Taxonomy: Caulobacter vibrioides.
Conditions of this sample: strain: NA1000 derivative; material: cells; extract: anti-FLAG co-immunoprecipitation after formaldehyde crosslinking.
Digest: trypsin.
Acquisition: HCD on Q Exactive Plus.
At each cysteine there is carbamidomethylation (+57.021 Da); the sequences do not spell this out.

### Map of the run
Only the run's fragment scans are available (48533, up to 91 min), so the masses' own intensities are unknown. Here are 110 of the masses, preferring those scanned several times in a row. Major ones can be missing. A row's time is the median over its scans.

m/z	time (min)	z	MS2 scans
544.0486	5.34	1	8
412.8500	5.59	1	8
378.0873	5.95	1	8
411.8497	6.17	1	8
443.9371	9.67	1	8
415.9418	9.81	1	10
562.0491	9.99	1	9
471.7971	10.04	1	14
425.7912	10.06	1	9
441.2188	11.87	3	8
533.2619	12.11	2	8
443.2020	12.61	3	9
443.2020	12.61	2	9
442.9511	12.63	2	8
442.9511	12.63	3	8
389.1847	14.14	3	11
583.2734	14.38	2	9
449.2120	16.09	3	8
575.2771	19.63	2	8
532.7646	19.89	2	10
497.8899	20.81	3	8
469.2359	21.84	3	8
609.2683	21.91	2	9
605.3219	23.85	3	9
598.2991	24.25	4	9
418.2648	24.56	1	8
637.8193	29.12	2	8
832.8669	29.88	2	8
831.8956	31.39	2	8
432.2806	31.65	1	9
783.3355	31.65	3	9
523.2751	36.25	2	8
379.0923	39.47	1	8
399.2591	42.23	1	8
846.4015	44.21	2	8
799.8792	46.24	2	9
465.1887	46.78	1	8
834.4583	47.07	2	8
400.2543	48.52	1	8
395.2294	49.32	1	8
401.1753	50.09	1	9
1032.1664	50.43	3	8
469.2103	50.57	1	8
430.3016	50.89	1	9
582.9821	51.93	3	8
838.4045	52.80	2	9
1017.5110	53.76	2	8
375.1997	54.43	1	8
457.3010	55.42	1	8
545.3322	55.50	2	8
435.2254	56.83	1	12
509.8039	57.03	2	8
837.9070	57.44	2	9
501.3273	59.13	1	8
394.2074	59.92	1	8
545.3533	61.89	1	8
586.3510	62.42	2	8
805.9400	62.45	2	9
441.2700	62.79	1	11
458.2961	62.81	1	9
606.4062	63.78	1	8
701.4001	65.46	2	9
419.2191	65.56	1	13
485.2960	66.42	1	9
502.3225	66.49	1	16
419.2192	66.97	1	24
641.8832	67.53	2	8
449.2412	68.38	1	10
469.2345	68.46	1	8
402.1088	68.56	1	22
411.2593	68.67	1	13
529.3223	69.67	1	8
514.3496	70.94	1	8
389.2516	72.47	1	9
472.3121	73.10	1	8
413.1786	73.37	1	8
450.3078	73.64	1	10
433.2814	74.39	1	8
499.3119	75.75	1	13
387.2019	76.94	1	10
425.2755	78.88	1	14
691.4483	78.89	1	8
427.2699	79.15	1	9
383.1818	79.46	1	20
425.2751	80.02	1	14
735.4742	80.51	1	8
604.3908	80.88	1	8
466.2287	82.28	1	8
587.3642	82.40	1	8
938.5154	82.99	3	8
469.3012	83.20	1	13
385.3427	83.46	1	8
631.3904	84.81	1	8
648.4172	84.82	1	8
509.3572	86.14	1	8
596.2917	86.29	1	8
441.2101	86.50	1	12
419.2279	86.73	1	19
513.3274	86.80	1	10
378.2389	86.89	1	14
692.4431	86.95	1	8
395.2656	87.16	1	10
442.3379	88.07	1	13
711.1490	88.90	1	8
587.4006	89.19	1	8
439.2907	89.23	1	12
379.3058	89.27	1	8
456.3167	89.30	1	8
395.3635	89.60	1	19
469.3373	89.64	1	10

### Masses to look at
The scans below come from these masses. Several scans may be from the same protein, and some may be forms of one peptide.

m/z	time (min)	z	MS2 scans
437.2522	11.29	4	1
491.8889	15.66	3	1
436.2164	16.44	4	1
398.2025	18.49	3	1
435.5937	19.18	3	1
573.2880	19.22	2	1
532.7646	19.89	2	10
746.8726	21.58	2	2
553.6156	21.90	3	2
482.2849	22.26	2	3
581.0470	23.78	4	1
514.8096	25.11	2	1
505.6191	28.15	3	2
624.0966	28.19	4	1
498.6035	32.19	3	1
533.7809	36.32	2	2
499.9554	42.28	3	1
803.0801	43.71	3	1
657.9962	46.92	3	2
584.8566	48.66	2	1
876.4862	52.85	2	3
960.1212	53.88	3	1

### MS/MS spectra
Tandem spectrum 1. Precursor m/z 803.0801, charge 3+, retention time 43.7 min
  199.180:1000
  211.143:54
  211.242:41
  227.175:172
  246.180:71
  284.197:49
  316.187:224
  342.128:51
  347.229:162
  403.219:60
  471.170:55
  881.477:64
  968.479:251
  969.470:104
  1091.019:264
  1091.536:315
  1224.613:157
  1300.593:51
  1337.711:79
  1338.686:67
Top candidate: LIGSTPDEEKLDLDYSNAVTVK (90%)
Annotated peaks: a2 at 199.180, b2 at 227.175, y2 at 246.180, b3 at 284.197, y6(2+) at 316.187, int(PDE) at 342.128, y3 at 347.229, int(PDEE) at 471.170, y8 at 881.477, y17(2+) at 968.479, y20(2+) at 1091.019, y11 at 1224.613, y12 at 1337.711

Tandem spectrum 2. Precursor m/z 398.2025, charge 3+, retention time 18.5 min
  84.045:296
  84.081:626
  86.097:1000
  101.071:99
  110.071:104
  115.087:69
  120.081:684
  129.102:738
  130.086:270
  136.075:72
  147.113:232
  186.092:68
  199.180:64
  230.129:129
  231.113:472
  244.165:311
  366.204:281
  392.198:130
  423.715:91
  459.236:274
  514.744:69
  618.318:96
Top candidate: QFADLDRAEK (99%)
Annotated peaks: imm. E-H2O at 84.045, imm. K-NH3 at 84.081, imm. L/I at 86.097, a1 at 101.071, imm. F at 120.081, y1-H2O at 129.102, y1-NH3 at 130.086, y1 at 147.113, y6(2+) at 366.204, parent-H2O(3+) at 392.198, b7(2+) at 423.715, b8(2+) at 459.236, b9-H2O(2+) at 514.744, y5 at 618.318

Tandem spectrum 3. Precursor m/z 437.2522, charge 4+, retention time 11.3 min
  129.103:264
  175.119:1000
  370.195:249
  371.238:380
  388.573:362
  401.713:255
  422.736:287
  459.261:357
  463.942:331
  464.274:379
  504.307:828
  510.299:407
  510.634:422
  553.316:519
Top candidate: AERPERPVRGVQPVR (90%)
Annotated peaks: y1 at 175.119, b6(2+) at 370.195, y3 at 371.238, y10(3+) at 388.573, b12(3+) at 459.261, y12(3+) at 463.942, y12(3+) M+1 at 464.274, y9(2+) at 504.307

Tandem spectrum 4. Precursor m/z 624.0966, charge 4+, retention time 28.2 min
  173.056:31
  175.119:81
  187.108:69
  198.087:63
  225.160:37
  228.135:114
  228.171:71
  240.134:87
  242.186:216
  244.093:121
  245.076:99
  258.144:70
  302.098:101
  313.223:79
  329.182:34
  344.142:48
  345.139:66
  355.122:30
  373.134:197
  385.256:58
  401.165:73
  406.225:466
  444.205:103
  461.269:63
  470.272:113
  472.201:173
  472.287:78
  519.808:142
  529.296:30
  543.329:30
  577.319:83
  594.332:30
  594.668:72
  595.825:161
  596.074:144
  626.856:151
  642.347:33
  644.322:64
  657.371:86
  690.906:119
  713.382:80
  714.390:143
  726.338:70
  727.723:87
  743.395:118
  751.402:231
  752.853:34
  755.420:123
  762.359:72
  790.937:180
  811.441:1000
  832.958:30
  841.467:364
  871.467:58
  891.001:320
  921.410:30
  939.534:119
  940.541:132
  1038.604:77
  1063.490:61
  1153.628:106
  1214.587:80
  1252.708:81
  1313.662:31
Top candidate: LKAGDEVVTAEKVDVKPGNASPLR (99%)
Annotated peaks: int(GD) at 173.056, y1 at 175.119, b2-NH3 at 225.160, y4-NH3(2+) at 228.135, int(KV) at 228.171, int(EK-H2O) at 240.134, b2 at 242.186, int(AGD) at 244.093, int(DE) at 245.076, int(EK) at 258.144, int(GDE) at 302.098, b3 at 313.223, y6(2+) at 329.182, int(AGDE) at 373.134, y3 at 385.256, int(GDEV) at 401.165, y8(2+) at 406.225, y9-H2O(2+) at 461.269, y9(2+) at 470.272, y4 at 472.287, y10(2+) at 519.808, y5 at 543.329, y11(2+) at 577.319, y17(3+) at 594.332, y23(4+) at 595.825, y23(4+) M+1 at 596.074, y12(2+) at 626.856, y6 at 657.371, y13(2+) at 690.906, b7 at 713.382, y7 at 714.390, y21(3+) at 727.723, y22(3+) at 751.402, y14(2+) at 755.420, y15(2+) at 790.937, y8 at 811.441, b16-H2O(2+) at 832.958, y16(2+) at 841.467, y17(2+) at 891.001, y9 at 939.534, y18(2+) at 940.541, y10 at 1038.604, y11 at 1153.628, y12 at 1252.708

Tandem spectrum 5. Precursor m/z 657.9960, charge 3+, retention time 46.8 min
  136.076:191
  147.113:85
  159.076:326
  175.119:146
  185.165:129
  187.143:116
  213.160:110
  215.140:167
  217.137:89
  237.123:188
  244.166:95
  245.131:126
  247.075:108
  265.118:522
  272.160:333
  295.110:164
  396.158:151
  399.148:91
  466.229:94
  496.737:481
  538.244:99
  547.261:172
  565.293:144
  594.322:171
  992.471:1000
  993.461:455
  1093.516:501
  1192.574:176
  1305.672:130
Top candidate: TGITYMLVTPADDKGFDK (99%)
Annotated peaks: imm. Y at 136.076, y1 at 147.113, b2 at 159.076, int(LV-CO) at 185.165, int(IT-CO) at 187.143, int(LV) at 213.160, int(IT) at 215.140, int(ML-CO) at 217.137, int(TY-CO) at 237.123, a3 at 244.166, int(ML) at 245.131, int(TY) at 265.118, b3 at 272.160, int(YM) at 295.110, int(TYM) at 396.158, int(PADD) at 399.148, y4 at 466.229, y9(2+) at 496.737, y10(2+) at 547.261, y5 at 594.322, y9 at 992.471, y10 at 1093.516, y11 at 1192.574, y12 at 1305.672

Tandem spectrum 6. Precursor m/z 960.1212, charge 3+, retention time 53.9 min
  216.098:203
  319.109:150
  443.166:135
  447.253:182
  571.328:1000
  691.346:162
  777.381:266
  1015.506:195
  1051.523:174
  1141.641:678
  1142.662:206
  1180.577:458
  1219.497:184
Top candidate: NTTSDPYAGATAEEVDDPRVWSEVIR (60%) or something unlisted (40%)
Annotated peaks: b2 at 216.098, y9(2+) at 571.328, y9 at 1141.641, y21(2+) at 1180.577

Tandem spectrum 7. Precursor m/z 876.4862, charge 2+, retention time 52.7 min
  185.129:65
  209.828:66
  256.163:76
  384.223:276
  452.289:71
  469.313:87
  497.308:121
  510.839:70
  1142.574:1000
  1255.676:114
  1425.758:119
Top candidate: LAAAGILPGASGAEDVLAR (90%)
Annotated peaks: b2 at 185.129, b3 at 256.163, b5 at 384.223, a6 at 469.313, b6 at 497.308, y12 at 1142.574, y13 at 1255.676, y15 at 1425.758

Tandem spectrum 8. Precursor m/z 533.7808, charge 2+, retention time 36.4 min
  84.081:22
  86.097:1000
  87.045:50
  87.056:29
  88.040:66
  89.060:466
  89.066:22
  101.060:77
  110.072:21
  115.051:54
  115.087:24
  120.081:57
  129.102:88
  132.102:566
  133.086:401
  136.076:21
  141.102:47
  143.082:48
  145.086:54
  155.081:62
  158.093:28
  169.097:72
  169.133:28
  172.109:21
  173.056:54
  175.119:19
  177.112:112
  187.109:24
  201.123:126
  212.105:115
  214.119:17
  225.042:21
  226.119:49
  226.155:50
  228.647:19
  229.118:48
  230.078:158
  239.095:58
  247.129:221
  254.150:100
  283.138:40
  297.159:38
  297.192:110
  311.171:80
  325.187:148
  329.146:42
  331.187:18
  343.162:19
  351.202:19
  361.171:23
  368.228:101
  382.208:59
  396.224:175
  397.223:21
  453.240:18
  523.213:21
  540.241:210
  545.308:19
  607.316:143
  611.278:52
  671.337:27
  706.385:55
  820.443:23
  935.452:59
Top candidate: APGVAPNVGGDI (99%)
Annotated peaks: imm. L/I at 86.097, imm. N at 87.056, imm. D at 88.040, int(GG) at 115.051, y1 at 132.102, a2 at 141.102, int(PG) at 155.081, b2 at 169.097, int(GD) at 173.056, int(PN) at 212.105, int(NV) at 214.119, b3 at 226.119, y2-H2O at 229.118, int(GGD) at 230.078, y2 at 247.129, int(PGV) at 254.150, int(APN) at 283.138, a4 at 297.192, int(PNV) at 311.171, b4 at 325.187, int(VGGD) at 329.146, y4-H2O at 343.162, y4 at 361.171, a5 at 368.228, int(VAPN) at 382.208, b5 at 396.224, int(PNVGGD) at 540.241, b7 at 607.316, y7 at 671.337, b8 at 706.385, b11 at 935.452

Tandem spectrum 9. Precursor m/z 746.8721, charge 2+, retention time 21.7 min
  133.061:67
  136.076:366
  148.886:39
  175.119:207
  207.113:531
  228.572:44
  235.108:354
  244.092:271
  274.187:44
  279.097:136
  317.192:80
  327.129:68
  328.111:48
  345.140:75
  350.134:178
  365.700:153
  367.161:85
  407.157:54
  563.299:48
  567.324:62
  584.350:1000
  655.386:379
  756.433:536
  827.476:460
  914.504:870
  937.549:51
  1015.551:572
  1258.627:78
Top candidate: AYDQTSATAPGLAAR (99%)
Annotated peaks: imm. Y at 136.076, y1 at 175.119, a2 at 207.113, b2 at 235.108, int(DQ) at 244.092, int(YD) at 279.097, y3 at 317.192, int(DQT-H2O) at 327.129, int(DQT) at 345.140, b3 at 350.134, int(YDQ) at 407.157, y12-H2O(2+) at 563.299, y6-NH3 at 567.324, y6 at 584.350, y7 at 655.386, y8 at 756.433, y9 at 827.476, y10 at 914.504, y11 at 1015.551, y13 at 1258.627

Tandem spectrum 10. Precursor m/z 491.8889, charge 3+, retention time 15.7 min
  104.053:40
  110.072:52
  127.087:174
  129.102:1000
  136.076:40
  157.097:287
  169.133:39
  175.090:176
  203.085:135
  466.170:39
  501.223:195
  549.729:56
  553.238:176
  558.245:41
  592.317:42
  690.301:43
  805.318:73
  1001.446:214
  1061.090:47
Top candidate: GVAMNPVDHPHGGGE (90%)
Annotated peaks: imm. M at 104.053, imm. H at 110.072, a2 at 129.102, b2 at 157.097, int(AM-CO) at 175.090, int(AM) at 203.085, y10(2+) at 501.223, y11-NH3(2+) at 549.729, y6 at 553.238, y11(2+) at 558.245, y7 at 690.301, y8 at 805.318, y10 at 1001.446

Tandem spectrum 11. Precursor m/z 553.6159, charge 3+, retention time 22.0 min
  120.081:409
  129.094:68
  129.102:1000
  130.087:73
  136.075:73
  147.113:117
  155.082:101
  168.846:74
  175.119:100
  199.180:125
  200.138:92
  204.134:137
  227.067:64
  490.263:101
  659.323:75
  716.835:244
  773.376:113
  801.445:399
Top candidate: ILDQEIRDADSAQGK (90%)
Annotated peaks: y1-H2O at 129.102, y1-NH3 at 130.087, y1 at 147.113, a2 at 199.180, y2 at 204.134, y5 at 490.263, y12(2+) at 659.323, y13(2+) at 716.835, y14(2+) at 773.376

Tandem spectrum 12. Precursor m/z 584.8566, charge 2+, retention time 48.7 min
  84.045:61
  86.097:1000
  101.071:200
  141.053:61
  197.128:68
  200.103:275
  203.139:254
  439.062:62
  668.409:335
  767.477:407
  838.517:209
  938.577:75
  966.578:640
Top candidate: RVLEGLVAQIA (90%)
Annotated peaks: imm. E-H2O at 84.045, imm. L/I at 86.097, imm. Q at 101.071, int(AQ) at 200.103, y2 at 203.139, b6 at 668.409, b7 at 767.477, b8 at 838.517, a9 at 938.577, b9 at 966.578

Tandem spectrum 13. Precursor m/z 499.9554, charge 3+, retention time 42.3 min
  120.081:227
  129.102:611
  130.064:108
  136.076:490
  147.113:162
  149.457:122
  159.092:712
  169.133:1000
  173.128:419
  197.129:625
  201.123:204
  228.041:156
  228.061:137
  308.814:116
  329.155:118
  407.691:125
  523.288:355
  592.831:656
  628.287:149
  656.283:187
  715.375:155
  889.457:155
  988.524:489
Top candidate: LSLPVVEEADGKIK (90%)
Annotated peaks: y1-H2O at 129.102, y1 at 147.113, a2 at 173.128, b2 at 201.123, y11(2+) at 592.831, y8 at 889.457, y9 at 988.524

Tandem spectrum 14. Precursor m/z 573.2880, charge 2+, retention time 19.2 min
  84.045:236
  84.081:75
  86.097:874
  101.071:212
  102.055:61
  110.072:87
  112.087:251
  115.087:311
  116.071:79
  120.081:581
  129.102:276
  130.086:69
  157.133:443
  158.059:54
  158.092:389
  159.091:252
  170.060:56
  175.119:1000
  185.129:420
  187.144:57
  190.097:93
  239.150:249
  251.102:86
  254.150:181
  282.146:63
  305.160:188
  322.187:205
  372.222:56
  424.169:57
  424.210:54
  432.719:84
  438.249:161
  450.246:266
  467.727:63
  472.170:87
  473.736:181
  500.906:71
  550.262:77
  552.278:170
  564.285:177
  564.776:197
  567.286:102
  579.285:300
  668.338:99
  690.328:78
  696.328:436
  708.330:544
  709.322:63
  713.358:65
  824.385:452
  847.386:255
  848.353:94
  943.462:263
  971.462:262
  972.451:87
Top candidate: [Gln->pyro-Glu]-QAVREEQFR (99%)
Annotated peaks: a1 at 84.045, imm. Q at 101.071, imm. E at 102.055, imm. R-NH3 at 112.087, imm. F at 120.081, y1-NH3 at 158.092, y1 at 175.119, a3 at 254.150, b3 at 282.146, y2-NH3 at 305.160, y2 at 322.187, y6-NH3(2+) at 424.210, y6(2+) at 432.719, b4 at 438.249, y3 at 450.246, y7-NH3(2+) at 473.736, b5-NH3 at 550.262, parent-H2O(2+) at 564.285, parent-NH3(2+) at 564.776, b5 at 567.286, y4 at 579.285, a6 at 668.338, y5-H2O at 690.328, b6 at 696.328, y5 at 708.330, b7 at 824.385, a8 at 943.462, b8 at 971.462

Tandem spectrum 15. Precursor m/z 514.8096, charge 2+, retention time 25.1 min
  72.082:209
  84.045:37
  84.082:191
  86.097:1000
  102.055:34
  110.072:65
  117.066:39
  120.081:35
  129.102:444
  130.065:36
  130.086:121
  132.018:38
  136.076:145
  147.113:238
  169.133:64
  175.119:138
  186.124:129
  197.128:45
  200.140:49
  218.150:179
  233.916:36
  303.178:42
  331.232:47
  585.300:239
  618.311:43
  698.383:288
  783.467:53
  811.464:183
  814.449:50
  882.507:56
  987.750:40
Top candidate: ARLDEIIAK (99%)
Annotated peaks: imm. E-H2O at 84.045, imm. K-NH3 at 84.082, imm. L/I at 86.097, imm. E at 102.055, y1-H2O at 129.102, y1-NH3 at 130.086, y1 at 147.113, y2-H2O at 200.140, y2 at 218.150, y3 at 331.232, b5 at 585.300, b6 at 698.383, y7-H2O at 783.467, b7 at 811.464, b8 at 882.507

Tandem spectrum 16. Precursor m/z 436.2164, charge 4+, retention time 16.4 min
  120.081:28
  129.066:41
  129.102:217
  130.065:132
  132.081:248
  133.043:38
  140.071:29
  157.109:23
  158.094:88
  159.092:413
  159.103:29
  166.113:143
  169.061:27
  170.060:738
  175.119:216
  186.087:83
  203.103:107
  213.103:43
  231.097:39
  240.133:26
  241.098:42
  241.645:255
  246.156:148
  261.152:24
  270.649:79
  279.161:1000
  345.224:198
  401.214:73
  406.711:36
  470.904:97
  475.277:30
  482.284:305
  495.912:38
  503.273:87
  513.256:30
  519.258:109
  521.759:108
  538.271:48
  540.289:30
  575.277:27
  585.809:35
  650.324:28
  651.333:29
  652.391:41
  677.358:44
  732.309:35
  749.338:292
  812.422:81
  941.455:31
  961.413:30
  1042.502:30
Top candidate: WAGQEKTECGIHVAR (99%)
Annotated peaks: imm. C(cam) at 133.043, y1-H2O at 157.109, y1-NH3 at 158.094, imm. W at 159.092, y1 at 175.119, y4(2+) at 241.645, y2 at 246.156, y3 at 345.224, y7(2+) at 406.711, y4 at 482.284, y14(3+) at 519.258, y9(2+) at 521.759, y10(2+) at 585.809, y11(2+) at 650.324, y6 at 652.391, y7 at 812.422, y8 at 941.455, y9 at 1042.502

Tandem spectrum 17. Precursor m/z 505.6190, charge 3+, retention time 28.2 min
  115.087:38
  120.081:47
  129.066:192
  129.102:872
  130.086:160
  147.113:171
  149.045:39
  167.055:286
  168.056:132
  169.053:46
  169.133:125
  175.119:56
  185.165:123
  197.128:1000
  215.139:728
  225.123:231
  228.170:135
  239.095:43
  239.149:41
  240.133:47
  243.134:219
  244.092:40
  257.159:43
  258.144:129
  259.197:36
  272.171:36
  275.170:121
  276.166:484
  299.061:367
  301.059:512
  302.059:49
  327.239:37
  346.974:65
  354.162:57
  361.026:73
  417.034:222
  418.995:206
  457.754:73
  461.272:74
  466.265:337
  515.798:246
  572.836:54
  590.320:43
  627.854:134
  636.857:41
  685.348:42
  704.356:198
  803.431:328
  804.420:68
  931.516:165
Top candidate: EIEIVKVNESVQK (99%)
Annotated peaks: y1-H2O at 129.102, y1-NH3 at 130.086, y1 at 147.113, a2 at 215.139, b2-H2O at 225.123, b2 at 243.134, y2-H2O at 257.159, y2-NH3 at 258.144, y2 at 275.170, int(VKV) at 327.239, b3-H2O at 354.162, y8-NH3(2+) at 457.754, y4 at 461.272, y8(2+) at 466.265, y9(2+) at 515.798, y5 at 590.320, y11-H2O(2+) at 627.854, y11(2+) at 636.857, y6 at 704.356, y7 at 803.431, y8 at 931.516

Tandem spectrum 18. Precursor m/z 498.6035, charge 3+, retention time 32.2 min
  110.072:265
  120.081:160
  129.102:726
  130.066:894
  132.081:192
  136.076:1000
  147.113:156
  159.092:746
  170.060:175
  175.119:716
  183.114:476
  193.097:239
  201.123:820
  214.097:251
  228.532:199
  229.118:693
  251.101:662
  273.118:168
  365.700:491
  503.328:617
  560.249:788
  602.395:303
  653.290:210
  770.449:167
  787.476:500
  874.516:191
Top candidate: LDLDYSNAVTVKR (99%)
Annotated peaks: imm. Y at 136.076, y1 at 175.119, a2 at 201.123, b2 at 229.118, int(YS) at 251.101, int(SNA) at 273.118, y4 at 503.328, y5 at 602.395, y7-NH3 at 770.449, y7 at 787.476, y8 at 874.516

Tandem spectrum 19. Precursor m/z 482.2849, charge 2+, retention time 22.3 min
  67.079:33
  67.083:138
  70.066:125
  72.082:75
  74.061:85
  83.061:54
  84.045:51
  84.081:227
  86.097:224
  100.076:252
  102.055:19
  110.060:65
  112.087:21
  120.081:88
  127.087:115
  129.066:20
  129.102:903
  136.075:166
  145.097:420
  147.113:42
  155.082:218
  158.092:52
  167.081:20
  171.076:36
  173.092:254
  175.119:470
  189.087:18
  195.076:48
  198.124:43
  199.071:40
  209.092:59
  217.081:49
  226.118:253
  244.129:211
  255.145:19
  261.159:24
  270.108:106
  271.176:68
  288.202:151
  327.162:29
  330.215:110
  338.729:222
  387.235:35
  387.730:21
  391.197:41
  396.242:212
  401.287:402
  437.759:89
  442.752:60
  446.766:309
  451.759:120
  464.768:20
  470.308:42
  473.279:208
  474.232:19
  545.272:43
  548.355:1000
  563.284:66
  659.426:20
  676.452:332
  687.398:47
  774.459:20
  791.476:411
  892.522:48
Top candidate: ATDKFIIR (99%)
Annotated peaks: imm. T at 74.061, imm. K-NH3 at 84.081, imm. L/I at 86.097, imm. R-NH3 at 112.087, imm. F at 120.081, a2 at 145.097, b2-H2O at 155.082, y1-NH3 at 158.092, b2 at 173.092, y1 at 175.119, int(TD-CO) at 189.087, int(TD-H2O) at 199.071, int(TD) at 217.081, int(DK) at 244.129, int(FI) at 261.159, b3-H2O at 270.108, y2-NH3 at 271.176, y2 at 288.202, y5-NH3(2+) at 330.215, y5(2+) at 338.729, y6-H2O(2+) at 387.235, y6-NH3(2+) at 387.730, int(DKF) at 391.197, y6(2+) at 396.242, y3 at 401.287, y7-H2O(2+) at 437.759, y7(2+) at 446.766, parent-H2O(2+) at 473.279, b5-H2O at 545.272, y4 at 548.355, b5 at 563.284, y5-NH3 at 659.426, y5 at 676.452, y6 at 791.476, y7 at 892.522

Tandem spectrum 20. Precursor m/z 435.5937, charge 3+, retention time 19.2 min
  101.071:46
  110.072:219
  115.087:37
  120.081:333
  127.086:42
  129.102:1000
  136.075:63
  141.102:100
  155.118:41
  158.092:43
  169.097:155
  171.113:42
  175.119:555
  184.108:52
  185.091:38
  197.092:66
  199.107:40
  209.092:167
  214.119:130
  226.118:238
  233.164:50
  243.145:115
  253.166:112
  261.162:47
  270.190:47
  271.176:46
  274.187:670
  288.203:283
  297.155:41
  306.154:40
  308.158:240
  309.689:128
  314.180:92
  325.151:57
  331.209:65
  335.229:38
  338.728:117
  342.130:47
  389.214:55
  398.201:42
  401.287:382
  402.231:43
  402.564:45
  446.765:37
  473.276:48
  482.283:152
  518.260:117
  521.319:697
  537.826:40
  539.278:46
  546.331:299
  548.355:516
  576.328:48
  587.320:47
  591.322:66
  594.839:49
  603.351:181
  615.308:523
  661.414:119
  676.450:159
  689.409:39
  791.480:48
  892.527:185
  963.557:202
Against scan 19, this peptide measures about 341.20 Da heavier. Shared peaks include scan 19's y2, y3, y4, y5, y5(2+), y6, y7 and y7(2+).
Top candidate: VNKATDKFIIR (99%)
Annotated peaks: imm. F at 120.081, y1-NH3 at 158.092, y1 at 175.119, b2-NH3 at 197.092, b2 at 214.119, y2-H2O at 270.190, y2-NH3 at 271.176, y2 at 288.203, int(NKA) at 314.180, y5(2+) at 338.728, y3 at 401.287, y7(2+) at 446.765, y8-H2O(2+) at 473.276, y8(2+) at 482.283, y9(2+) at 546.331, y4 at 548.355, y10-NH3(2+) at 594.839, y10(2+) at 603.351, y5 at 676.450, y6 at 791.480, y7 at 892.527, y8 at 963.557

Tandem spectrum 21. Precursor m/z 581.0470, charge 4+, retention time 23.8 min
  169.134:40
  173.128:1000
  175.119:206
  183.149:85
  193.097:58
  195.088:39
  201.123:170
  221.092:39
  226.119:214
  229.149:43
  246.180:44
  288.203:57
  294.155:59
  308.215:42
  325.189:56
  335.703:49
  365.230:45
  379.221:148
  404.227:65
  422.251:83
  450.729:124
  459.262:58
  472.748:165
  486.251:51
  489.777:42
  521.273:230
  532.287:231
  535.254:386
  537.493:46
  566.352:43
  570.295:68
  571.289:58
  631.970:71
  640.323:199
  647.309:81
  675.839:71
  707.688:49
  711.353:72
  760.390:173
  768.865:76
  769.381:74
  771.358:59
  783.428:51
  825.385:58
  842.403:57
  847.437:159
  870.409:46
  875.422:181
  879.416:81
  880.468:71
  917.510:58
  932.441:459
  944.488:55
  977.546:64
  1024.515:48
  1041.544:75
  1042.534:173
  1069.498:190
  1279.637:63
Top candidate: SLKVHGYDAAPIHGDLDQTQR (99%)
Annotated peaks: a2 at 173.128, y1 at 175.119, int(GY-CO) at 193.097, int(HG) at 195.088, b2 at 201.123, int(GY) at 221.092, int(VHG) at 294.155, int(KVH) at 365.230, y3 at 404.227, int(KVHG) at 422.251, b8(2+) at 450.729, b9(2+) at 486.251, y4 at 532.287, y9(2+) at 535.254, b11(2+) at 570.295, y17(3+) at 631.970, y11(2+) at 640.323, y5 at 647.309, y12(2+) at 675.839, y19(3+) at 707.688, y13(2+) at 711.353, y6 at 760.390, y14(2+) at 768.865, y16-NH3(2+) at 870.409, y7 at 875.422, y8 at 932.441, b10-H2O at 1024.515, b10 at 1042.534, y9 at 1069.498, y11 at 1279.637

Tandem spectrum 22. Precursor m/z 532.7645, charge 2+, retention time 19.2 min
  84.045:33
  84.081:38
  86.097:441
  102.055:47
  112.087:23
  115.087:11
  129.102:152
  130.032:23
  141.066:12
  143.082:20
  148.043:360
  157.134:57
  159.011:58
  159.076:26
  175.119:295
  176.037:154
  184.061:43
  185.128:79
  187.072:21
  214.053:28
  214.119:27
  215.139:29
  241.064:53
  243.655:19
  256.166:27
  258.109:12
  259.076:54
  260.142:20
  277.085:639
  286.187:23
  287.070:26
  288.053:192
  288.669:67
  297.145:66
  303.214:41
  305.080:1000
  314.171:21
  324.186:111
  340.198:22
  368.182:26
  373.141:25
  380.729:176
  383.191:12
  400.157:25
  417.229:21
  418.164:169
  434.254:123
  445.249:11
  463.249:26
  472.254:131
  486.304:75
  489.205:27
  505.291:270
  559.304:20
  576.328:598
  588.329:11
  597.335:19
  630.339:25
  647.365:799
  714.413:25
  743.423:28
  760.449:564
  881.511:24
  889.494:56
Top candidate: no confident match

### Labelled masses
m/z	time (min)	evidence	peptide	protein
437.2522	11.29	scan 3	AERPERPVRGVQPVR	rhlB
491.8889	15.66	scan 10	GVAMNPVDHPHGGGE	rplB
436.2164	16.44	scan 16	WAGQEKTECGIHVAR	cysH
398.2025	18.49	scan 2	QFADLDRAEK	cysI
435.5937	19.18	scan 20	VNKATDKFIIR	rplB
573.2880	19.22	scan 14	[Gln->pyro-Glu]-QAVREEQFR	PspA/IM30 family regulatory protein (A0A0H3CC43)
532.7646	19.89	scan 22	unlabelled	-
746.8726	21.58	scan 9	AYDQTSATAPGLAAR	cysH
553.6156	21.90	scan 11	ILDQEIRDADSAQGK	PspA/IM30 family regulatory protein (A0A0H3CC43)
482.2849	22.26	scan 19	ATDKFIIR	rplB
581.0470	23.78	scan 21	SLKVHGYDAAPIHGDLDQTQR	rhlB
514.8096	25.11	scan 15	ARLDEIIAK	Type I restriction-modification system restriction subunit (A0A0H3C5A5)
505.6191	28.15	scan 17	EIEIVKVNESVQK	PspA/IM30 family regulatory protein (A0A0H3CC43)
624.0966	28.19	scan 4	LKAGDEVVTAEKVDVKPGNASPLR	rplB
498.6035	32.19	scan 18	LDLDYSNAVTVKR	rhlB
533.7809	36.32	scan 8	APGVAPNVGGDI	cysH
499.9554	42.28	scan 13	LSLPVVEEADGKIK	cysH
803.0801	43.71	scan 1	LIGSTPDEEKLDLDYSNAVTVK	rhlB
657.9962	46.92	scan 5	TGITYMLVTPADDKGFDK	rhlB
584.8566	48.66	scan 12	RVLEGLVAQIA	mrrA
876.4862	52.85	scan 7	LAAAGILPGASGAEDVLAR	PspA/IM30 family regulatory protein (A0A0H3CC43)
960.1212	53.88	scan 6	NTTSDPYAGATAEEVDDPRVWSEVIR (uncertain)	cysI, if the peptide is right

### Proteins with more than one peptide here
- Scans 1, 3, 5, 18 and 21: 5 peptides of DEAD-box ATP-dependent RNA helicase RhpA (rhlB, A0A0H3C8I9). These scans cover residues 265-285, 343-360, 364-386 and 475-489 of its 517 residues.
- Scans 4, 10, 19 and 20: 4 peptides of Large ribosomal subunit protein uL2 (rplB, B8H4D7). These scans cover residues 110-133, 222-236 and 260-270 of its 279 residues.
- Scans 7, 11, 14 and 17: 4 peptides of PspA/IM30 family regulatory protein (CCNA_02447, A0A0H3CC43). These scans cover residues 30-44, 137-149, 179-187 and 205-223 of its 252 residues.
- Scans 8, 9, 13 and 16: 4 peptides of Adenosine 5'-phosphosulfate reductase (cysH, A0A0H3C7B1). These scans cover residues 2-16, 154-167 and 218-244 of its 244 residues.